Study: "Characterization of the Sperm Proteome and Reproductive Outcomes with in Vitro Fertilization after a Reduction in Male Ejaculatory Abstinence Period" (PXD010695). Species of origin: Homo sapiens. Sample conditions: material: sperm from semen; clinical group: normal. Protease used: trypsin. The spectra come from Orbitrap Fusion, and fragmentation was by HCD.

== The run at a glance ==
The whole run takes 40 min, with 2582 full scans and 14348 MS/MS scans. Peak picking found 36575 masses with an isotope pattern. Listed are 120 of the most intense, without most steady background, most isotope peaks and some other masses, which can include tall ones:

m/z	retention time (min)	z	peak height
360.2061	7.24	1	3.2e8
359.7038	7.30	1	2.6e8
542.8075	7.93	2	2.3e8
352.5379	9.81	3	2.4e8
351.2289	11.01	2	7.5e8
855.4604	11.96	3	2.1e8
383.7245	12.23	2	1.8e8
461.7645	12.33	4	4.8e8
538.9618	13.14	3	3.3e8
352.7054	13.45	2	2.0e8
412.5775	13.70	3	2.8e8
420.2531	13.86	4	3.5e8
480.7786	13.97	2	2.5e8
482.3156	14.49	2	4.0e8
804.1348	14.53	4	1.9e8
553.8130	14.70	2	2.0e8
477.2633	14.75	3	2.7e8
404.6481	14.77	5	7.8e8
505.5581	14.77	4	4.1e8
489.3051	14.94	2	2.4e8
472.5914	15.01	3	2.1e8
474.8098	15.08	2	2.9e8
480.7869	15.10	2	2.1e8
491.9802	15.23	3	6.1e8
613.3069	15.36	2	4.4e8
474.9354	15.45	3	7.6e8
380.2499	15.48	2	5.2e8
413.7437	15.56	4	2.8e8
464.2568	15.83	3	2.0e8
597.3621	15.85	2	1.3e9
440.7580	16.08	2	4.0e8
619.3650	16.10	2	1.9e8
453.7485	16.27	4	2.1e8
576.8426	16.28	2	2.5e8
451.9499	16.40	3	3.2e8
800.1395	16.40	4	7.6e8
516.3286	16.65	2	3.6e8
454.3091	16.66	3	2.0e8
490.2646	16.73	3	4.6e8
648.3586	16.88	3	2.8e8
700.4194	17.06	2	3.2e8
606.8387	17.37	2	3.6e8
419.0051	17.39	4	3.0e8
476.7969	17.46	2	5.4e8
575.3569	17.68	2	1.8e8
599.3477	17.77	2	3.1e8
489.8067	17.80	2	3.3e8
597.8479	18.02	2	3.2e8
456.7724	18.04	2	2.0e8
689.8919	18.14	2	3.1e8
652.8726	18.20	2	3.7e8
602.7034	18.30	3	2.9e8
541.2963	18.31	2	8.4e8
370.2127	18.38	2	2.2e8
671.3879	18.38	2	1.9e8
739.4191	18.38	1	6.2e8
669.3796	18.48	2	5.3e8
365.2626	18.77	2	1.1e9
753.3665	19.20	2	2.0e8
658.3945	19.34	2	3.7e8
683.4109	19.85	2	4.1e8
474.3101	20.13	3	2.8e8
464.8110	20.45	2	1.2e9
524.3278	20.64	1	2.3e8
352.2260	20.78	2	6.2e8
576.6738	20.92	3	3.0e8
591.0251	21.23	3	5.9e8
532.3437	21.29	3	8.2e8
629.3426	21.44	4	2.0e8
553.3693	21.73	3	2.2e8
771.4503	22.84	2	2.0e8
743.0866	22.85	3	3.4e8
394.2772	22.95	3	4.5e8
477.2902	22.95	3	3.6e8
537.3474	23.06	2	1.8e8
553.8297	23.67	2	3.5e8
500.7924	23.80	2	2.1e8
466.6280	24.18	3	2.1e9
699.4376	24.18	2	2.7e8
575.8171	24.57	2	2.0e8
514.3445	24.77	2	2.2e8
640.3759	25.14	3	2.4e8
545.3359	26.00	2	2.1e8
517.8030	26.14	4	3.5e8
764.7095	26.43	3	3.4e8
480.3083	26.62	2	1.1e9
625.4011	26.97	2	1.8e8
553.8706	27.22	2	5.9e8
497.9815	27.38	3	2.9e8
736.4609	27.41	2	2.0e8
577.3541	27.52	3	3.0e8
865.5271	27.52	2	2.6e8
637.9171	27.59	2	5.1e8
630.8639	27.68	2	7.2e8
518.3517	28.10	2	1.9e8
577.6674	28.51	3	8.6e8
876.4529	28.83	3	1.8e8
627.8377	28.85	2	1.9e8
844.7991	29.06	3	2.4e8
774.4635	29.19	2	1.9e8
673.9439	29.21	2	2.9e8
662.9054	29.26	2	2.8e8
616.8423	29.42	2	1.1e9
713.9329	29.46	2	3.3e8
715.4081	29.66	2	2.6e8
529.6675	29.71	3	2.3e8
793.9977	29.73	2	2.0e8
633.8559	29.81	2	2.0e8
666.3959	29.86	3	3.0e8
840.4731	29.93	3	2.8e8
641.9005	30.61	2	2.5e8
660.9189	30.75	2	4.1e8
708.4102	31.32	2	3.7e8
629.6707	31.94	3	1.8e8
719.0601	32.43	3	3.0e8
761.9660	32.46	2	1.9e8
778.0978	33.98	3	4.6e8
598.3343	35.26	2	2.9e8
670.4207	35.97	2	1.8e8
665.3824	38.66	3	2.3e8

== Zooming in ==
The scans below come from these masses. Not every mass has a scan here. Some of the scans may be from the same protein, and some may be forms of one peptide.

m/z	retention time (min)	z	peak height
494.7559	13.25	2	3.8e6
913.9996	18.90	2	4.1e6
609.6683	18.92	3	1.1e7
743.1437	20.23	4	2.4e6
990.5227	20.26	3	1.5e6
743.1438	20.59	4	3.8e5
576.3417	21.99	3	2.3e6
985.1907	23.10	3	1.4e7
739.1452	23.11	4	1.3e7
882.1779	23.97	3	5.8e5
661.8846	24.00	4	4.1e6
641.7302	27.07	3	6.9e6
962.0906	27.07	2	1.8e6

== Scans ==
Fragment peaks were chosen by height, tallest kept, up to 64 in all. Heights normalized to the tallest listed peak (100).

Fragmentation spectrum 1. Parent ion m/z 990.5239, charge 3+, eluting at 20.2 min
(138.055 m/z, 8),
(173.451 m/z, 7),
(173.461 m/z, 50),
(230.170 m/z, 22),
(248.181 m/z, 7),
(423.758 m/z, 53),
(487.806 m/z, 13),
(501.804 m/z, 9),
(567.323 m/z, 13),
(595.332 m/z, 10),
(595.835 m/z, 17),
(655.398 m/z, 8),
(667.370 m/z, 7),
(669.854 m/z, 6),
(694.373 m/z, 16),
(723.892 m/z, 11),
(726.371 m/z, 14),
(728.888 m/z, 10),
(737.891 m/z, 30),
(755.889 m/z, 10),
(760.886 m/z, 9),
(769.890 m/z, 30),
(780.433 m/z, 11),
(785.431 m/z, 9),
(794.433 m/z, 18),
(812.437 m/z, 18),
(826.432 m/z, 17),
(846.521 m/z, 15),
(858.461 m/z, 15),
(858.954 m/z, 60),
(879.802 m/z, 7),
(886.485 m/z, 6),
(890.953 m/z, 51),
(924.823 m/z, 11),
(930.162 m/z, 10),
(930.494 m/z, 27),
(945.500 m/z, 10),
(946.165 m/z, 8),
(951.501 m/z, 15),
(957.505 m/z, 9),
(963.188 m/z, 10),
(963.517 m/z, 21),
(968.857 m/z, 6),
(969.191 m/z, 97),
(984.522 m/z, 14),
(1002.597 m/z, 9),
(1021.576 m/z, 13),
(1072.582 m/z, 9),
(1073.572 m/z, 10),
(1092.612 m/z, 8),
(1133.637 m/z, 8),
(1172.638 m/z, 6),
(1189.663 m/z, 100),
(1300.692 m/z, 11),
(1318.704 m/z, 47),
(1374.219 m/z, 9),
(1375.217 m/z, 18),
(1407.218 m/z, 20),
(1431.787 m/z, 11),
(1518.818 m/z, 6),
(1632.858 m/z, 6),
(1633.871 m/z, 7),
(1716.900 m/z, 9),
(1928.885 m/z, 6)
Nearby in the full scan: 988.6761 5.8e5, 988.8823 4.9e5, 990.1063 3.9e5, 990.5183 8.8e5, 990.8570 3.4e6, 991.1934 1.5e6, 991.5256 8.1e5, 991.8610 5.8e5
Annotated peaks: 1189.66 -> y9, 969.19 -> p-CH4SO+++, 423.76 -> b4++, 890.95 -> b13++, 1318.70 -> y10, 769.89 -> b11++, 230.17 -> cleaved tag, 595.84 -> b8++, 826.43 -> b12++, 984.52 -> p-H2O+++, 726.37 -> b10++, 1021.58 -> y7, 567.32 -> b7++, 1300.69 -> y10-H2O, 1431.79 -> y11, 595.33 -> y9++, 1716.90 -> b13-CH4SO, 501.80 -> b6++, 760.89 -> b11-H2O++, 1002.60 -> b6, 655.40 -> internal EPAK(tmt), 1092.61 -> y8, 1133.64 -> b7, 1633.87 -> y13 M+1, 1518.82 -> y12, 1632.86 -> y13, 1172.64 -> b8-H2O
Suggested sequence: (tmt)-SGK(tmt)DGVMGM(ox)NSIEPAK(tmt)ETTTNV
Estimated probability: 99%
From: Solute carrier family 2, facilitated glucose transporter member 14 (SLC2A14, Q8TDB8)

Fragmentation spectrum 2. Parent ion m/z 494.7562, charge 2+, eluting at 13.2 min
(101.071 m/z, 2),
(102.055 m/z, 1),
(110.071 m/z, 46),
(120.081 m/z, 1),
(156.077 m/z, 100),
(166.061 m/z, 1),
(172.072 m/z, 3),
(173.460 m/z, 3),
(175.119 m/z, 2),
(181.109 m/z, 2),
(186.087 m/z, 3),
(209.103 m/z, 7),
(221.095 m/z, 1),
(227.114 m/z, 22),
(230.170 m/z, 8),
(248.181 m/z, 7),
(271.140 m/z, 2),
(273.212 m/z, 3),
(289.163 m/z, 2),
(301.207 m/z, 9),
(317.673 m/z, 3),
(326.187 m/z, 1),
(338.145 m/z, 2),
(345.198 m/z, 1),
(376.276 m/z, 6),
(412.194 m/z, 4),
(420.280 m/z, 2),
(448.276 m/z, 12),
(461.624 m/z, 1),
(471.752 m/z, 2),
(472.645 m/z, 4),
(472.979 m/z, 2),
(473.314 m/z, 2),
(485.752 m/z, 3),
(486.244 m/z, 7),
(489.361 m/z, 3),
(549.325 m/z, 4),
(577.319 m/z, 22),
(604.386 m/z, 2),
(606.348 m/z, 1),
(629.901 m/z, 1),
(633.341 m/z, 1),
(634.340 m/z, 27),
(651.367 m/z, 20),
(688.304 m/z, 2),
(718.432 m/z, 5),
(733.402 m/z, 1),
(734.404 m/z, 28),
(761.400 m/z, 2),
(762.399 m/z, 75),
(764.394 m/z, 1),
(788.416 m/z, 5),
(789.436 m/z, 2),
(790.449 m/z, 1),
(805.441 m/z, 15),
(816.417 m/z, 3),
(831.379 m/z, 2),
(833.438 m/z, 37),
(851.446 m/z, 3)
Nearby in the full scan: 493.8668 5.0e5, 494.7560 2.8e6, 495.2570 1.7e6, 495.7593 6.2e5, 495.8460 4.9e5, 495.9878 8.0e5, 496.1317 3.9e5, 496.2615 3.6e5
Annotated peaks: 156.08 -> y1, 762.40 -> b5, 110.07 -> imm H, 833.44 -> b6, 734.40 -> a5, 634.34 -> b4, 577.32 -> b3, 227.11 -> y2, 805.44 -> a6, 448.28 -> b2, 301.21 -> b1, 230.17 -> cleaved tag, 486.24 -> p-NH3++, 209.10 -> y2-H2O, 549.33 -> a3, 412.19 -> y4, 273.21 -> a1, 485.75 -> p-H2O++, 816.42 -> b6-NH3, 186.09 -> internal GQ, 420.28 -> a2, 101.07 -> imm Q, 338.15 -> y3-NH3, 688.30 -> y6, 102.06 -> imm E, 120.08 -> imm F, 606.35 -> a4
Suggested sequence: (tmt)-AFEGQAH
Estimated probability: 98%
From: Solute carrier family 2, facilitated glucose transporter member 14 (SLC2A14, Q8TDB8) (or a close relative)

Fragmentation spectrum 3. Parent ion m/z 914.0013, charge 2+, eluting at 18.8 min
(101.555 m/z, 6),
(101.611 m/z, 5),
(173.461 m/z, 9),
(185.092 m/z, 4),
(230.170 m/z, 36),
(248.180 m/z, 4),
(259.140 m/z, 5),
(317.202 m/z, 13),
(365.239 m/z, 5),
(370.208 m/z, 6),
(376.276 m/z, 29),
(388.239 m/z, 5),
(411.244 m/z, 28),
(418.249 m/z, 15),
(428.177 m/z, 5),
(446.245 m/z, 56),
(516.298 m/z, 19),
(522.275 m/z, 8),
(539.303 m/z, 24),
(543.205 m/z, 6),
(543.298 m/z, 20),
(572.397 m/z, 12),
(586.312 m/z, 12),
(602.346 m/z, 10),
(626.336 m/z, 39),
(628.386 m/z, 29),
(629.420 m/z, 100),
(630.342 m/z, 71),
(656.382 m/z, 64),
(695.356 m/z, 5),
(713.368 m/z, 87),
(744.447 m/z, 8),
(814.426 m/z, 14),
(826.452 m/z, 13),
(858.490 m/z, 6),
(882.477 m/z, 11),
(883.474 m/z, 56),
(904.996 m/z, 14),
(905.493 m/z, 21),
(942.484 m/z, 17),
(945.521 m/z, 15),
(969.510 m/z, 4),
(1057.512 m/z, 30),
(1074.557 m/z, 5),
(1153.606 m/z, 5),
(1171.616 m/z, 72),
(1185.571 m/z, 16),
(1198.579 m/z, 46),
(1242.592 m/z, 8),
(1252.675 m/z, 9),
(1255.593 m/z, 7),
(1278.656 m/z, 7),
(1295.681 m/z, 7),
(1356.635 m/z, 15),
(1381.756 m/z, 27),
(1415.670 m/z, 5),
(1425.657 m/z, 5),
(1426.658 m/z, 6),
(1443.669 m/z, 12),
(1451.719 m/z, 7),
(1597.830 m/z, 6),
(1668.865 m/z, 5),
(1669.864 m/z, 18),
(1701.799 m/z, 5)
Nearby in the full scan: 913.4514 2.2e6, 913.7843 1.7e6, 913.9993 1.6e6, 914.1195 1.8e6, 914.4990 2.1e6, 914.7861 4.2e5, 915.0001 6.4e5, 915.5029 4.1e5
Annotated peaks: 629.42 -> y4, 1171.62 -> y9, 656.38 -> b4, 446.25 -> b2, 1198.58 -> b9, 230.17 -> cleaved tag, 376.28 -> y1, 628.39 -> a4, 1381.76 -> y11, 905.49 -> p-NH3++, 543.30 -> b3, 945.52 -> y7, 418.25 -> a2, 905.00 -> p-H2O++, 317.20 -> b1, 572.40 -> y3, 586.31 -> y9++, 882.48 -> b6, 744.45 -> y5, 1255.59 -> b10, 1451.72 -> b12, 858.49 -> y6, 543.21 -> internal PESND, 428.18 -> internal PESN, 1153.61 -> y9-H2O, 1074.56 -> y8, 969.51 -> b7
Suggested sequence: (tmt)-SEPIPESNDGPVK(tmt)
Estimated probability: 99%
From: Protein disulfide-isomerase A3 (PDIA3, P30101)

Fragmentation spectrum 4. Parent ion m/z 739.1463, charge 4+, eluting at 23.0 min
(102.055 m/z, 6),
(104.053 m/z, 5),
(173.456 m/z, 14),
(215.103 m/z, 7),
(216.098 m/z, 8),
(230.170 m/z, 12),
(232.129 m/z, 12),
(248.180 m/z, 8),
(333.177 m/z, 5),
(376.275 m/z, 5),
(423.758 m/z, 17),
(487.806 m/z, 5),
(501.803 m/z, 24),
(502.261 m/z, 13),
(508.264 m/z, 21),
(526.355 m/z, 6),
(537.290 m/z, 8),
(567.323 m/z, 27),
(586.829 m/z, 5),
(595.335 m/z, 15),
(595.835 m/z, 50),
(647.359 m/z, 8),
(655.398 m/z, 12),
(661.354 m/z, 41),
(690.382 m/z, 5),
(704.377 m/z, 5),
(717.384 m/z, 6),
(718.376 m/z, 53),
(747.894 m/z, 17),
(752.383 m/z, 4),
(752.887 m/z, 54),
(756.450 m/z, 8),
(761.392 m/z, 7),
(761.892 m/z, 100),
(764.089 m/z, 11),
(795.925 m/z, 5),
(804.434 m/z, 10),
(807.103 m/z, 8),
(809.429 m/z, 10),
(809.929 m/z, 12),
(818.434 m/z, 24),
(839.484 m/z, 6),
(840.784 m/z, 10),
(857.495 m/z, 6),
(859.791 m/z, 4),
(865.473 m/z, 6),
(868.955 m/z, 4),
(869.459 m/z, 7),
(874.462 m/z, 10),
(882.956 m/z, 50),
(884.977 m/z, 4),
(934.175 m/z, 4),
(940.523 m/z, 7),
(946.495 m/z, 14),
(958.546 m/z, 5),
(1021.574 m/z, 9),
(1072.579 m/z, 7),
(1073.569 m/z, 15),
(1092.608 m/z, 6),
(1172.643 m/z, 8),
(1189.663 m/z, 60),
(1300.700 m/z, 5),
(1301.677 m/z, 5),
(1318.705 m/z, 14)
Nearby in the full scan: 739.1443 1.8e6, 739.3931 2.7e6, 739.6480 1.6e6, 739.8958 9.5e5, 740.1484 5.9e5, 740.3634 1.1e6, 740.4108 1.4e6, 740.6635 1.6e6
Compared with scan 1, the neutral mass is about 15.99 Da lighter. Shared peaks include scan 1's b6++, b7++, b8++, y7, y8, y9, y9++ and y10. Shifted by that mass, divided by the ion's charge: that scan's b10++ to 718.38, b11++ to 761.89, b12++ to 818.43, b13++ to 882.96.
Annotated peaks: 761.89 -> b11++, 1189.66 -> y9, 752.89 -> b11-H2O++, 718.38 -> b10++, 595.84 -> b8++, 882.96 -> b13++, 661.35 -> b9++, 567.32 -> b7++, 501.80 -> b6++, 818.43 -> b12++, 423.76 -> b4++, 595.34 -> y9++, 1318.71 -> y10, 230.17 -> cleaved tag, 655.40 -> internal EPAK(tmt), 232.13 -> y2, 809.93 -> b12-H2O++ M+1, 764.09 -> b16+++, 840.78 -> b18+++, 809.43 -> b12-H2O++, 874.46 -> b19+++, 1021.57 -> y7, 807.10 -> b17+++, 756.45 -> internal PAK(tmt)ET, 1172.64 -> b8-H2O, 216.10 -> internal TN, 215.10 -> y2-NH3, 526.36 -> internal PAK(tmt), 857.50 -> internal PAK(tmt)ETT, 102.06 -> imm E, 1092.61 -> y8, 586.83 -> b8-H2O++, 104.05 -> imm M, 1300.70 -> y10-H2O, 1301.68 -> y10-NH3, 333.18 -> y3
Suggested sequence: (tmt)-SGK(tmt)DGVMGMNSIEPAK(tmt)ETTTNV
Estimated probability: 99%
From: Solute carrier family 2, facilitated glucose transporter member 14 (SLC2A14, Q8TDB8)

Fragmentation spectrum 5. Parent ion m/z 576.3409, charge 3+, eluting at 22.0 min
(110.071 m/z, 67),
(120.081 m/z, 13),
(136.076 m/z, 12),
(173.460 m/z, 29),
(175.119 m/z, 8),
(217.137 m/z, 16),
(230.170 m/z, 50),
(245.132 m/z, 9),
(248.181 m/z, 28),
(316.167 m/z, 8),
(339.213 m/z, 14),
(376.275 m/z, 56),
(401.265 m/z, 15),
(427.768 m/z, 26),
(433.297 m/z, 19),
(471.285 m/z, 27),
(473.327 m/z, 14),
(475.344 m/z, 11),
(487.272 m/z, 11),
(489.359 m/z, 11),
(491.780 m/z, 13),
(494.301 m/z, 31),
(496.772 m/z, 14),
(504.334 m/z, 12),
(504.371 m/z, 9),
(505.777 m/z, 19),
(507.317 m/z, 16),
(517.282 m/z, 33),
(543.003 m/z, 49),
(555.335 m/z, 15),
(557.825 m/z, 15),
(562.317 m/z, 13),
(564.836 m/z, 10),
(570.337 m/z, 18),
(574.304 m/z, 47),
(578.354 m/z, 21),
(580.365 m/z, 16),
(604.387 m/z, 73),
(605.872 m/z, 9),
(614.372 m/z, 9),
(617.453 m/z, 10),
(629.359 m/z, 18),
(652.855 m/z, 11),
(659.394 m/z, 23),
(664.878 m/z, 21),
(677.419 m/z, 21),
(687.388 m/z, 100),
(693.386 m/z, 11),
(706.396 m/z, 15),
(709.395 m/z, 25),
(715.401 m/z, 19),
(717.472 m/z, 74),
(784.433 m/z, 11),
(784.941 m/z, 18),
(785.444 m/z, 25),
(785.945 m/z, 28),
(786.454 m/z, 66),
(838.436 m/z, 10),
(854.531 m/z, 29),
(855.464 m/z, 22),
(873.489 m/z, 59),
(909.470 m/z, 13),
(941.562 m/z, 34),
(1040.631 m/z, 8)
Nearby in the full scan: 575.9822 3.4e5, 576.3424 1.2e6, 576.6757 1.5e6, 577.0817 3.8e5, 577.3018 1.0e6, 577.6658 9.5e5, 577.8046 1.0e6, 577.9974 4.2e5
Annotated peaks: 687.39 -> b5, 717.47 -> y3, 604.39 -> y2, 110.07 -> imm H, 786.45 -> b6, 873.49 -> b7, 376.28 -> y1, 230.17 -> cleaved tag, 574.30 -> b4, 941.56 -> y5, 517.28 -> b3, 854.53 -> y4, 471.29 -> y5++, 427.77 -> y4++, 659.39 -> a5, 505.78 -> b8++, 570.34 -> p-H2O+++, 496.77 -> b8-H2O++, 562.32 -> b9++, 605.87 -> y8++, 1040.63 -> y6
Suggested sequence: (tmt)-TADGIVSHLK(succ)K(tmt)
Estimated probability: 90%
From: Protein disulfide-isomerase A3 (PDIA3, P30101)

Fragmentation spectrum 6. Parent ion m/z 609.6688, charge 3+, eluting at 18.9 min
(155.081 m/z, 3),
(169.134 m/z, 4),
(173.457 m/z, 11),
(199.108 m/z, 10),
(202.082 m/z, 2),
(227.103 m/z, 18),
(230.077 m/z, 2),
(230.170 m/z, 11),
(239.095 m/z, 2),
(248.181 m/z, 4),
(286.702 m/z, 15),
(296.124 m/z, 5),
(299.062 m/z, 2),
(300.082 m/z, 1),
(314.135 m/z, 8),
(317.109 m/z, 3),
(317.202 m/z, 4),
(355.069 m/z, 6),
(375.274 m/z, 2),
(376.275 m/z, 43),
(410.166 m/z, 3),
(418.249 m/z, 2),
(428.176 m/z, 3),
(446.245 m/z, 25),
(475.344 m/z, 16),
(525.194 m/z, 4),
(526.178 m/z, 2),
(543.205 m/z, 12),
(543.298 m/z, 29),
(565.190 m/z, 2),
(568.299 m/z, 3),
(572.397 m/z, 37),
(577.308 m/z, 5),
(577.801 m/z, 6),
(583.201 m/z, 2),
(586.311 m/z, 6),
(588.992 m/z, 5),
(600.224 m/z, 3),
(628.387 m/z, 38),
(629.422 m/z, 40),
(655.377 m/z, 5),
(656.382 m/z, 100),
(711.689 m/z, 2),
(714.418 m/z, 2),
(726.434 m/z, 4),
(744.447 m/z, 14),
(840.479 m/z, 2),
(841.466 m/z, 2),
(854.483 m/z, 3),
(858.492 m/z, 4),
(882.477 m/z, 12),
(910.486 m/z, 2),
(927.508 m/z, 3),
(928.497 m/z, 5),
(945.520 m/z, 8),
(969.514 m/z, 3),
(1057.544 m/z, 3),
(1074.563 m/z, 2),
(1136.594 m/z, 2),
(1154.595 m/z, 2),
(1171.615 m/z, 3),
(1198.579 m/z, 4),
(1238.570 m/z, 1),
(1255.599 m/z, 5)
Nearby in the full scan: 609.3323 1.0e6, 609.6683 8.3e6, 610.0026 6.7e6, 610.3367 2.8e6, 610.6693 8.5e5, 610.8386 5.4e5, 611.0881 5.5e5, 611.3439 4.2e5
The same neutral mass as scan 3, at another charge and at about the same time. Recurring here: that scan's y3, y4, y5, y6, y7, y8, y9 and y9++.
Annotated peaks: 656.38 -> b4, 376.28 -> y1, 629.42 -> y4, 628.39 -> a4, 572.40 -> y3, 543.30 -> b3, 446.25 -> b2, 227.10 -> internal EP, 475.34 -> y2, 286.70 -> y3++, 744.45 -> y5, 882.48 -> b6, 543.21 -> internal PESND, 230.17 -> cleaved tag, 199.11 -> internal EP-CO, 945.52 -> y7, 314.14 -> internal PES, 577.80 -> y9-NH3++, 586.31 -> y9++, 1255.60 -> b10, 928.50 -> y7-NH3, 577.31 -> y9-H2O++, 296.12 -> internal PES-H2O, 858.49 -> y6, 1198.58 -> b9, 317.20 -> b1, 726.43 -> y5-H2O, 428.18 -> internal PESN, 969.51 -> b7, 854.48 -> a6, 155.08 -> internal GP, 927.51 -> y7-H2O, 600.22 -> internal PESNDG, 317.11 -> internal SND, 1171.62 -> y9, 1057.54 -> y8-NH3, 1154.60 -> y9-NH3, 202.08 -> internal SN, 418.25 -> a2, 230.08 -> internal ND, 840.48 -> y6-H2O, 1074.56 -> y8, 841.47 -> y6-NH3, 1238.57 -> b10-NH3
Suggested sequence: (tmt)-SEPIPESNDGPVK(tmt)
Estimated probability: 99%
From: Protein disulfide-isomerase A3 (PDIA3, P30101)

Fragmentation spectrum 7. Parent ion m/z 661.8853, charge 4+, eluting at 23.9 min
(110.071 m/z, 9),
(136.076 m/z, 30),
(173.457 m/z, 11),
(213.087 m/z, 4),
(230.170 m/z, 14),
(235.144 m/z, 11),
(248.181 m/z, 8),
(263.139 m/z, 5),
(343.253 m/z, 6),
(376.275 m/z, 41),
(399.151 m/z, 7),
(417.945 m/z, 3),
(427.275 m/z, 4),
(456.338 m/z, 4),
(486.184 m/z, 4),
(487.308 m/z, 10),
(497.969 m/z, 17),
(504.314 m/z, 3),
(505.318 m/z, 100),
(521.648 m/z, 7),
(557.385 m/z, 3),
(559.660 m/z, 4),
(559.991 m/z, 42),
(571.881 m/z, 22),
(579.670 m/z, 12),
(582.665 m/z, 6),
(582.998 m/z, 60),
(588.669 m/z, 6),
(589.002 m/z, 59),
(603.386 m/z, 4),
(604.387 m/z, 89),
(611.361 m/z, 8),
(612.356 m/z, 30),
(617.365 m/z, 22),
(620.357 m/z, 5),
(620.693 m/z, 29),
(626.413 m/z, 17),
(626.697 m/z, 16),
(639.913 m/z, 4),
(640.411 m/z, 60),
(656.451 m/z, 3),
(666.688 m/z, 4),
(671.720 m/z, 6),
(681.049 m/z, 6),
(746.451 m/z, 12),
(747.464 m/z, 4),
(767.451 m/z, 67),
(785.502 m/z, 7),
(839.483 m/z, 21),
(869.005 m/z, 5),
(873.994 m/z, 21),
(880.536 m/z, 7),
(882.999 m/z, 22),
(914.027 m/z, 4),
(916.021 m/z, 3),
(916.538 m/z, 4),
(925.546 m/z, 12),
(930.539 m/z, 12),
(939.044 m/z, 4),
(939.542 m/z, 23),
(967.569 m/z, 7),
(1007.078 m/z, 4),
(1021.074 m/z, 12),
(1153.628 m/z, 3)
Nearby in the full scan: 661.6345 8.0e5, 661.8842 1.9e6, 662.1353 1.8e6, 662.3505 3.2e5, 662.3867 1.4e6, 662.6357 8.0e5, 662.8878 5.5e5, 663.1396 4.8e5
Annotated peaks: 505.32 -> y2, 604.39 -> y3, 767.45 -> y4, 640.41 -> b7++, 589.00 -> b12+++, 559.99 -> b11+++, 376.28 -> y1, 136.08 -> imm Y, 939.54 -> b13++, 571.88 -> b6++, 883.00 -> b12++, 839.48 -> b11++, 873.99 -> b12-H2O++, 497.97 -> b9+++, 626.70 -> b13+++, 230.17 -> cleaved tag, 1021.07 -> b14++, 746.45 -> b9++, 930.54 -> b13-H2O++, 235.14 -> internal YV-CO, 487.31 -> y2-H2O, 110.07 -> imm H, 880.54 -> y5, 521.65 -> b10+++, 967.57 -> y6, 399.15 -> internal PDAD, 785.50 -> b5, 343.25 -> b1, 681.05 -> b14+++, 263.14 -> internal YV, 486.18 -> internal PDADS, 213.09 -> internal PD, 427.28 -> b7+++, 456.34 -> b2, 557.39 -> b3, 1153.63 -> y8, 656.45 -> b4
Suggested sequence: (tmt)-IITVEK(tmt)HPDADSLYVEK(tmt)
Estimated probability: 99%
From: Tyrosine--tRNA ligase, cytoplasmic (YARS1, P54577)

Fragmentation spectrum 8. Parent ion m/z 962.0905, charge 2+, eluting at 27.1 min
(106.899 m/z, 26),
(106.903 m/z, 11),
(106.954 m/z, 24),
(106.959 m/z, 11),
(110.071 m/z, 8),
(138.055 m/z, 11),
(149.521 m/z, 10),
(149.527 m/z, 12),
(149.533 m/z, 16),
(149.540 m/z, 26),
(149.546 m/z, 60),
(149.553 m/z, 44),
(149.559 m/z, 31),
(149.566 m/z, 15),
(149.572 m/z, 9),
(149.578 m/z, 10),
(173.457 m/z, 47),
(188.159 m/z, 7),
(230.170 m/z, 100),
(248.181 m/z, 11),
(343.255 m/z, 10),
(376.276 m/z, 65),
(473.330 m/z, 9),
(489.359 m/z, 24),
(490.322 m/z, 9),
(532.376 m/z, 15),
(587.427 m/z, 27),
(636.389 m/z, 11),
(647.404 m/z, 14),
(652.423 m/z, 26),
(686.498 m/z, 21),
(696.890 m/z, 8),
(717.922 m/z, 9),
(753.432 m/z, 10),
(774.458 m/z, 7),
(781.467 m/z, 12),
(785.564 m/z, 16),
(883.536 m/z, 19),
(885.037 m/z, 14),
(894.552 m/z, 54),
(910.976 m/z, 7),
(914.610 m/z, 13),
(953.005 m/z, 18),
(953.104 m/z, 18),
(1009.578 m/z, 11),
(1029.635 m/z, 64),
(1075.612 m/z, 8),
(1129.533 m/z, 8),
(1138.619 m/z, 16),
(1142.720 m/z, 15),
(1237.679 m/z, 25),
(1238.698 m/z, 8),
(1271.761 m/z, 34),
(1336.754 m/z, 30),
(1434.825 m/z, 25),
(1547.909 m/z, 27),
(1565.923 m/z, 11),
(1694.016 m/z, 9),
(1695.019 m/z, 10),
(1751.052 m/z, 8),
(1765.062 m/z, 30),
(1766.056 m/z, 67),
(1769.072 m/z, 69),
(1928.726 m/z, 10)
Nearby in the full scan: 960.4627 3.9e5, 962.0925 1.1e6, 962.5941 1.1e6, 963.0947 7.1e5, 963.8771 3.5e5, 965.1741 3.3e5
Annotated peaks: 230.17 -> cleaved tag, 376.28 -> y1, 1029.64 -> b5, 894.55 -> y5, 1271.76 -> b7, 1336.75 -> y9, 1547.91 -> b9, 587.43 -> b1, 652.42 -> y3, 1237.68 -> y8, 1434.83 -> b8, 489.36 -> y2, 686.50 -> b2, 1138.62 -> y7, 785.56 -> b3, 1142.72 -> b6, 914.61 -> b4, 781.47 -> y4, 1009.58 -> y6, 636.39 -> b7++, 717.92 -> b8++, 774.46 -> b9++
Suggested sequence: (tmt)-K(tmt)VVEDIEYLK(tmt)
Estimated probability: 99%
From: NADH dehydrogenase [ubiquinone] 1 alpha subcomplex subunit 10, mitochondrial (NDUFA10, O95299)

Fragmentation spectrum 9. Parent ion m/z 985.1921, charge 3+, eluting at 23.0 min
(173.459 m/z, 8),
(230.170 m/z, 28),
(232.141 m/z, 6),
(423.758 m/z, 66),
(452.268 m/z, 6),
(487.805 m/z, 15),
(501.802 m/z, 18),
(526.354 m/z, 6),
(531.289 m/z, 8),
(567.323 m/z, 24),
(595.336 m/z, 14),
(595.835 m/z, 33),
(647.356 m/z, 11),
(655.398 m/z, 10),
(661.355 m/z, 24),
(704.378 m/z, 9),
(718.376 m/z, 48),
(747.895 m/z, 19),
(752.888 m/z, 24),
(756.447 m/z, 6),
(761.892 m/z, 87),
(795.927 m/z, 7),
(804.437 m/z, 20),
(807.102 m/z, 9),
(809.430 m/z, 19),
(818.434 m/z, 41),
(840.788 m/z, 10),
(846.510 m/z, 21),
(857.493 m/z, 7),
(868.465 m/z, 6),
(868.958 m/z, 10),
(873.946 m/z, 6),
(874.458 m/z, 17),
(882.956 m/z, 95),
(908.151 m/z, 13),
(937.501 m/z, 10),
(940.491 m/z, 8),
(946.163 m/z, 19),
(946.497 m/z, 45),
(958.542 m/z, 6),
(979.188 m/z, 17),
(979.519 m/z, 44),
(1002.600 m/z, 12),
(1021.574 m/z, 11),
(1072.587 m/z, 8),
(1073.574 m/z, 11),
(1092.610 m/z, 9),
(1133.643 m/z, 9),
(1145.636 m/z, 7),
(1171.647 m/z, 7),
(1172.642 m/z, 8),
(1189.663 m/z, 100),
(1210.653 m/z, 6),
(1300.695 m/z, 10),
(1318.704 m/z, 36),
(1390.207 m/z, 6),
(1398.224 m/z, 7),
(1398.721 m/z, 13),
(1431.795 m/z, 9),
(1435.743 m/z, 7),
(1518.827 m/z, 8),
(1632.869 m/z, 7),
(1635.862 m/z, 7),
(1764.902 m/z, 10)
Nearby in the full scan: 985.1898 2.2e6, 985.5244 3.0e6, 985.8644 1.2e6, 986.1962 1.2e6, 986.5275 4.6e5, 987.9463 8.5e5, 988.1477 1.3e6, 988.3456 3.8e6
The same neutral mass as scan 4, at another charge and at about the same time. The peaks in common include that scan's b11++, b12++, b13++, y7, y8, y9, y9++ and y10.
Annotated peaks: 1189.66 -> y9, 882.96 -> b13++, 761.89 -> b11++, 423.76 -> b4++, 718.38 -> b10++, 979.52 -> p-NH3+++, 818.43 -> b12++, 1318.70 -> y10, 595.84 -> b8++, 230.17 -> cleaved tag, 752.89 -> b11-H2O++, 567.32 -> b7++, 661.36 -> b9++, 846.51 -> b4, 809.43 -> b12-H2O++, 501.80 -> b6++, 979.19 -> p-H2O+++, 595.34 -> y9++, 1002.60 -> b6, 1021.57 -> y7, 1300.70 -> y10-H2O, 1764.90 -> b13, 655.40 -> internal EPAK(tmt), 1133.64 -> b7, 1431.80 -> y11, 1092.61 -> y8, 1172.64 -> b8-H2O, 1518.83 -> y12, 1145.64 -> b16++, 1635.86 -> b12, 1632.87 -> y13, 1435.74 -> b10, 857.49 -> internal PAK(tmt)ETT, 1171.65 -> y9-H2O, 452.27 -> b5++, 756.45 -> internal PAK(tmt)ET, 873.95 -> b13-H2O++, 526.35 -> internal PAK(tmt)
Suggested sequence: (tmt)-SGK(tmt)DGVMGMNSIEPAK(tmt)ETTTNV
Estimated probability: 99%
From: Solute carrier family 2, facilitated glucose transporter member 14 (SLC2A14, Q8TDB8)

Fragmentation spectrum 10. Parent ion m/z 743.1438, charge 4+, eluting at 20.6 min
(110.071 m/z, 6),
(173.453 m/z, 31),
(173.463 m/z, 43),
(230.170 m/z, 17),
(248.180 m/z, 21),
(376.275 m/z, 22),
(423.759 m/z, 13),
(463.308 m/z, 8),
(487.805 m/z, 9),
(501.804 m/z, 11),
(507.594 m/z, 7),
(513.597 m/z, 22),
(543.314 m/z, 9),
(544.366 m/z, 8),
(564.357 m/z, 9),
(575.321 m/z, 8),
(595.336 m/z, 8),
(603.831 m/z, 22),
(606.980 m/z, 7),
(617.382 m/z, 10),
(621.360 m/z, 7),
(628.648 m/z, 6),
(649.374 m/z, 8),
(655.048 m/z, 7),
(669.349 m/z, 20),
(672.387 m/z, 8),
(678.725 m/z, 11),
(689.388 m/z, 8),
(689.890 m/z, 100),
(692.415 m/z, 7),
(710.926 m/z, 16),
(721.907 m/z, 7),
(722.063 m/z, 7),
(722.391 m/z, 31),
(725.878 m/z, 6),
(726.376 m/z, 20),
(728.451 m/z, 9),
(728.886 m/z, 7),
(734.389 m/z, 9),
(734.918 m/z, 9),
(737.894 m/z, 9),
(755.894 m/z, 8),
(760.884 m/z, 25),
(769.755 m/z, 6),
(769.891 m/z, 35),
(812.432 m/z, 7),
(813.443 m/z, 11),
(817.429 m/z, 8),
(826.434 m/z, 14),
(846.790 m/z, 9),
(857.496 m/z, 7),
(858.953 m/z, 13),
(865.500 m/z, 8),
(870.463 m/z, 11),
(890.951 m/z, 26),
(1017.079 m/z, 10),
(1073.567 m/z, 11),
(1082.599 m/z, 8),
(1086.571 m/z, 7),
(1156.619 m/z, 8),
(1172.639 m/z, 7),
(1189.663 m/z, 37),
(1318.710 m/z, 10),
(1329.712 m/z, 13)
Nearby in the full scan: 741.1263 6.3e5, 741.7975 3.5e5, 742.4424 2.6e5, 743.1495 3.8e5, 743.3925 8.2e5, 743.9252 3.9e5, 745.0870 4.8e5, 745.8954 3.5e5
The same neutral mass as scan 1, at another charge and at about the same time. A modification may sit on another residue here, which would move the fragments between the two sites. Shared peaks include that scan's b6++, b10++, b11++, b12++, b13++, y9, y9++ and y10.
Annotated peaks: 1189.66 -> y9, 769.89 -> b11++, 890.95 -> b13++, 760.88 -> b11-H2O++, 603.83 -> b8++, 669.35 -> b9++, 726.38 -> b10++, 230.17 -> cleaved tag, 826.43 -> b12++, 423.76 -> b4++, 501.80 -> b6++, 1318.71 -> y10, 575.32 -> b7++, 595.34 -> y9++, 817.43 -> b12-H2O++, 857.50 -> internal PAK(tmt)ETT, 1172.64 -> y9-NH3, 812.43 -> b17+++
Suggested sequence: (tmt)-SGK(tmt)DGVM(ox)GMNSIEPAK(tmt)ETTTNV
Estimated probability: 90%
From: Solute carrier family 2, facilitated glucose transporter member 14 (SLC2A14, Q8TDB8)
Likely co-fragmented peptide: (tmt)-TYQTFPSGK(tmt) (2+, m/z 743.92): 376.28 -> y1, 617.38 -> y4, 865.50 -> y6, 870.46 -> b5, 1156.62 -> y8

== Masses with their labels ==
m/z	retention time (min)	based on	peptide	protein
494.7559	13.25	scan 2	(tmt)-AFEGQAH	SLC2A14 (or a close relative)
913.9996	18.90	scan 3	(tmt)-SEPIPESNDGPVK(tmt)	PDIA3
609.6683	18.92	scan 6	(tmt)-SEPIPESNDGPVK(tmt)	PDIA3
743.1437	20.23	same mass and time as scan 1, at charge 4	(tmt)-SGK(tmt)DGVMGM(ox)NSIEPAK(tmt)ETTTNV	SLC2A14
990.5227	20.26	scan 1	(tmt)-SGK(tmt)DGVMGM(ox)NSIEPAK(tmt)ETTTNV	SLC2A14
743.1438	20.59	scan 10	(tmt)-SGK(tmt)DGVM(ox)GMNSIEPAK(tmt)ETTTNV	SLC2A14
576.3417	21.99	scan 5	(tmt)-TADGIVSHLK(succ)K(tmt)	PDIA3
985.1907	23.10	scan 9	(tmt)-SGK(tmt)DGVMGMNSIEPAK(tmt)ETTTNV	SLC2A14
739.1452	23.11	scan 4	(tmt)-SGK(tmt)DGVMGMNSIEPAK(tmt)ETTTNV	SLC2A14
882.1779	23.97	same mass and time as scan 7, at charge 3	(tmt)-IITVEK(tmt)HPDADSLYVEK(tmt)	YARS1
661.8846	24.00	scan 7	(tmt)-IITVEK(tmt)HPDADSLYVEK(tmt)	YARS1
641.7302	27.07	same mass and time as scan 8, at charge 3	(tmt)-K(tmt)VVEDIEYLK(tmt)	NDUFA10
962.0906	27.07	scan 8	(tmt)-K(tmt)VVEDIEYLK(tmt)	NDUFA10

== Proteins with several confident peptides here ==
- Scans 1, 2, 4, 9 and 10: 2 peptides of Solute carrier family 2, facilitated glucose transporter member 14 (SLC2A14, Q8TDB8). These scans cover residues 488-494 and 499-520 of its 520 residues. 1 of the peptides could also come from a close relative.
- Scans 3, 5 and 6: 2 peptides of Protein disulfide-isomerase A3 (PDIA3, P30101). These scans cover residues 120-130 and 367-379 of its 505 residues.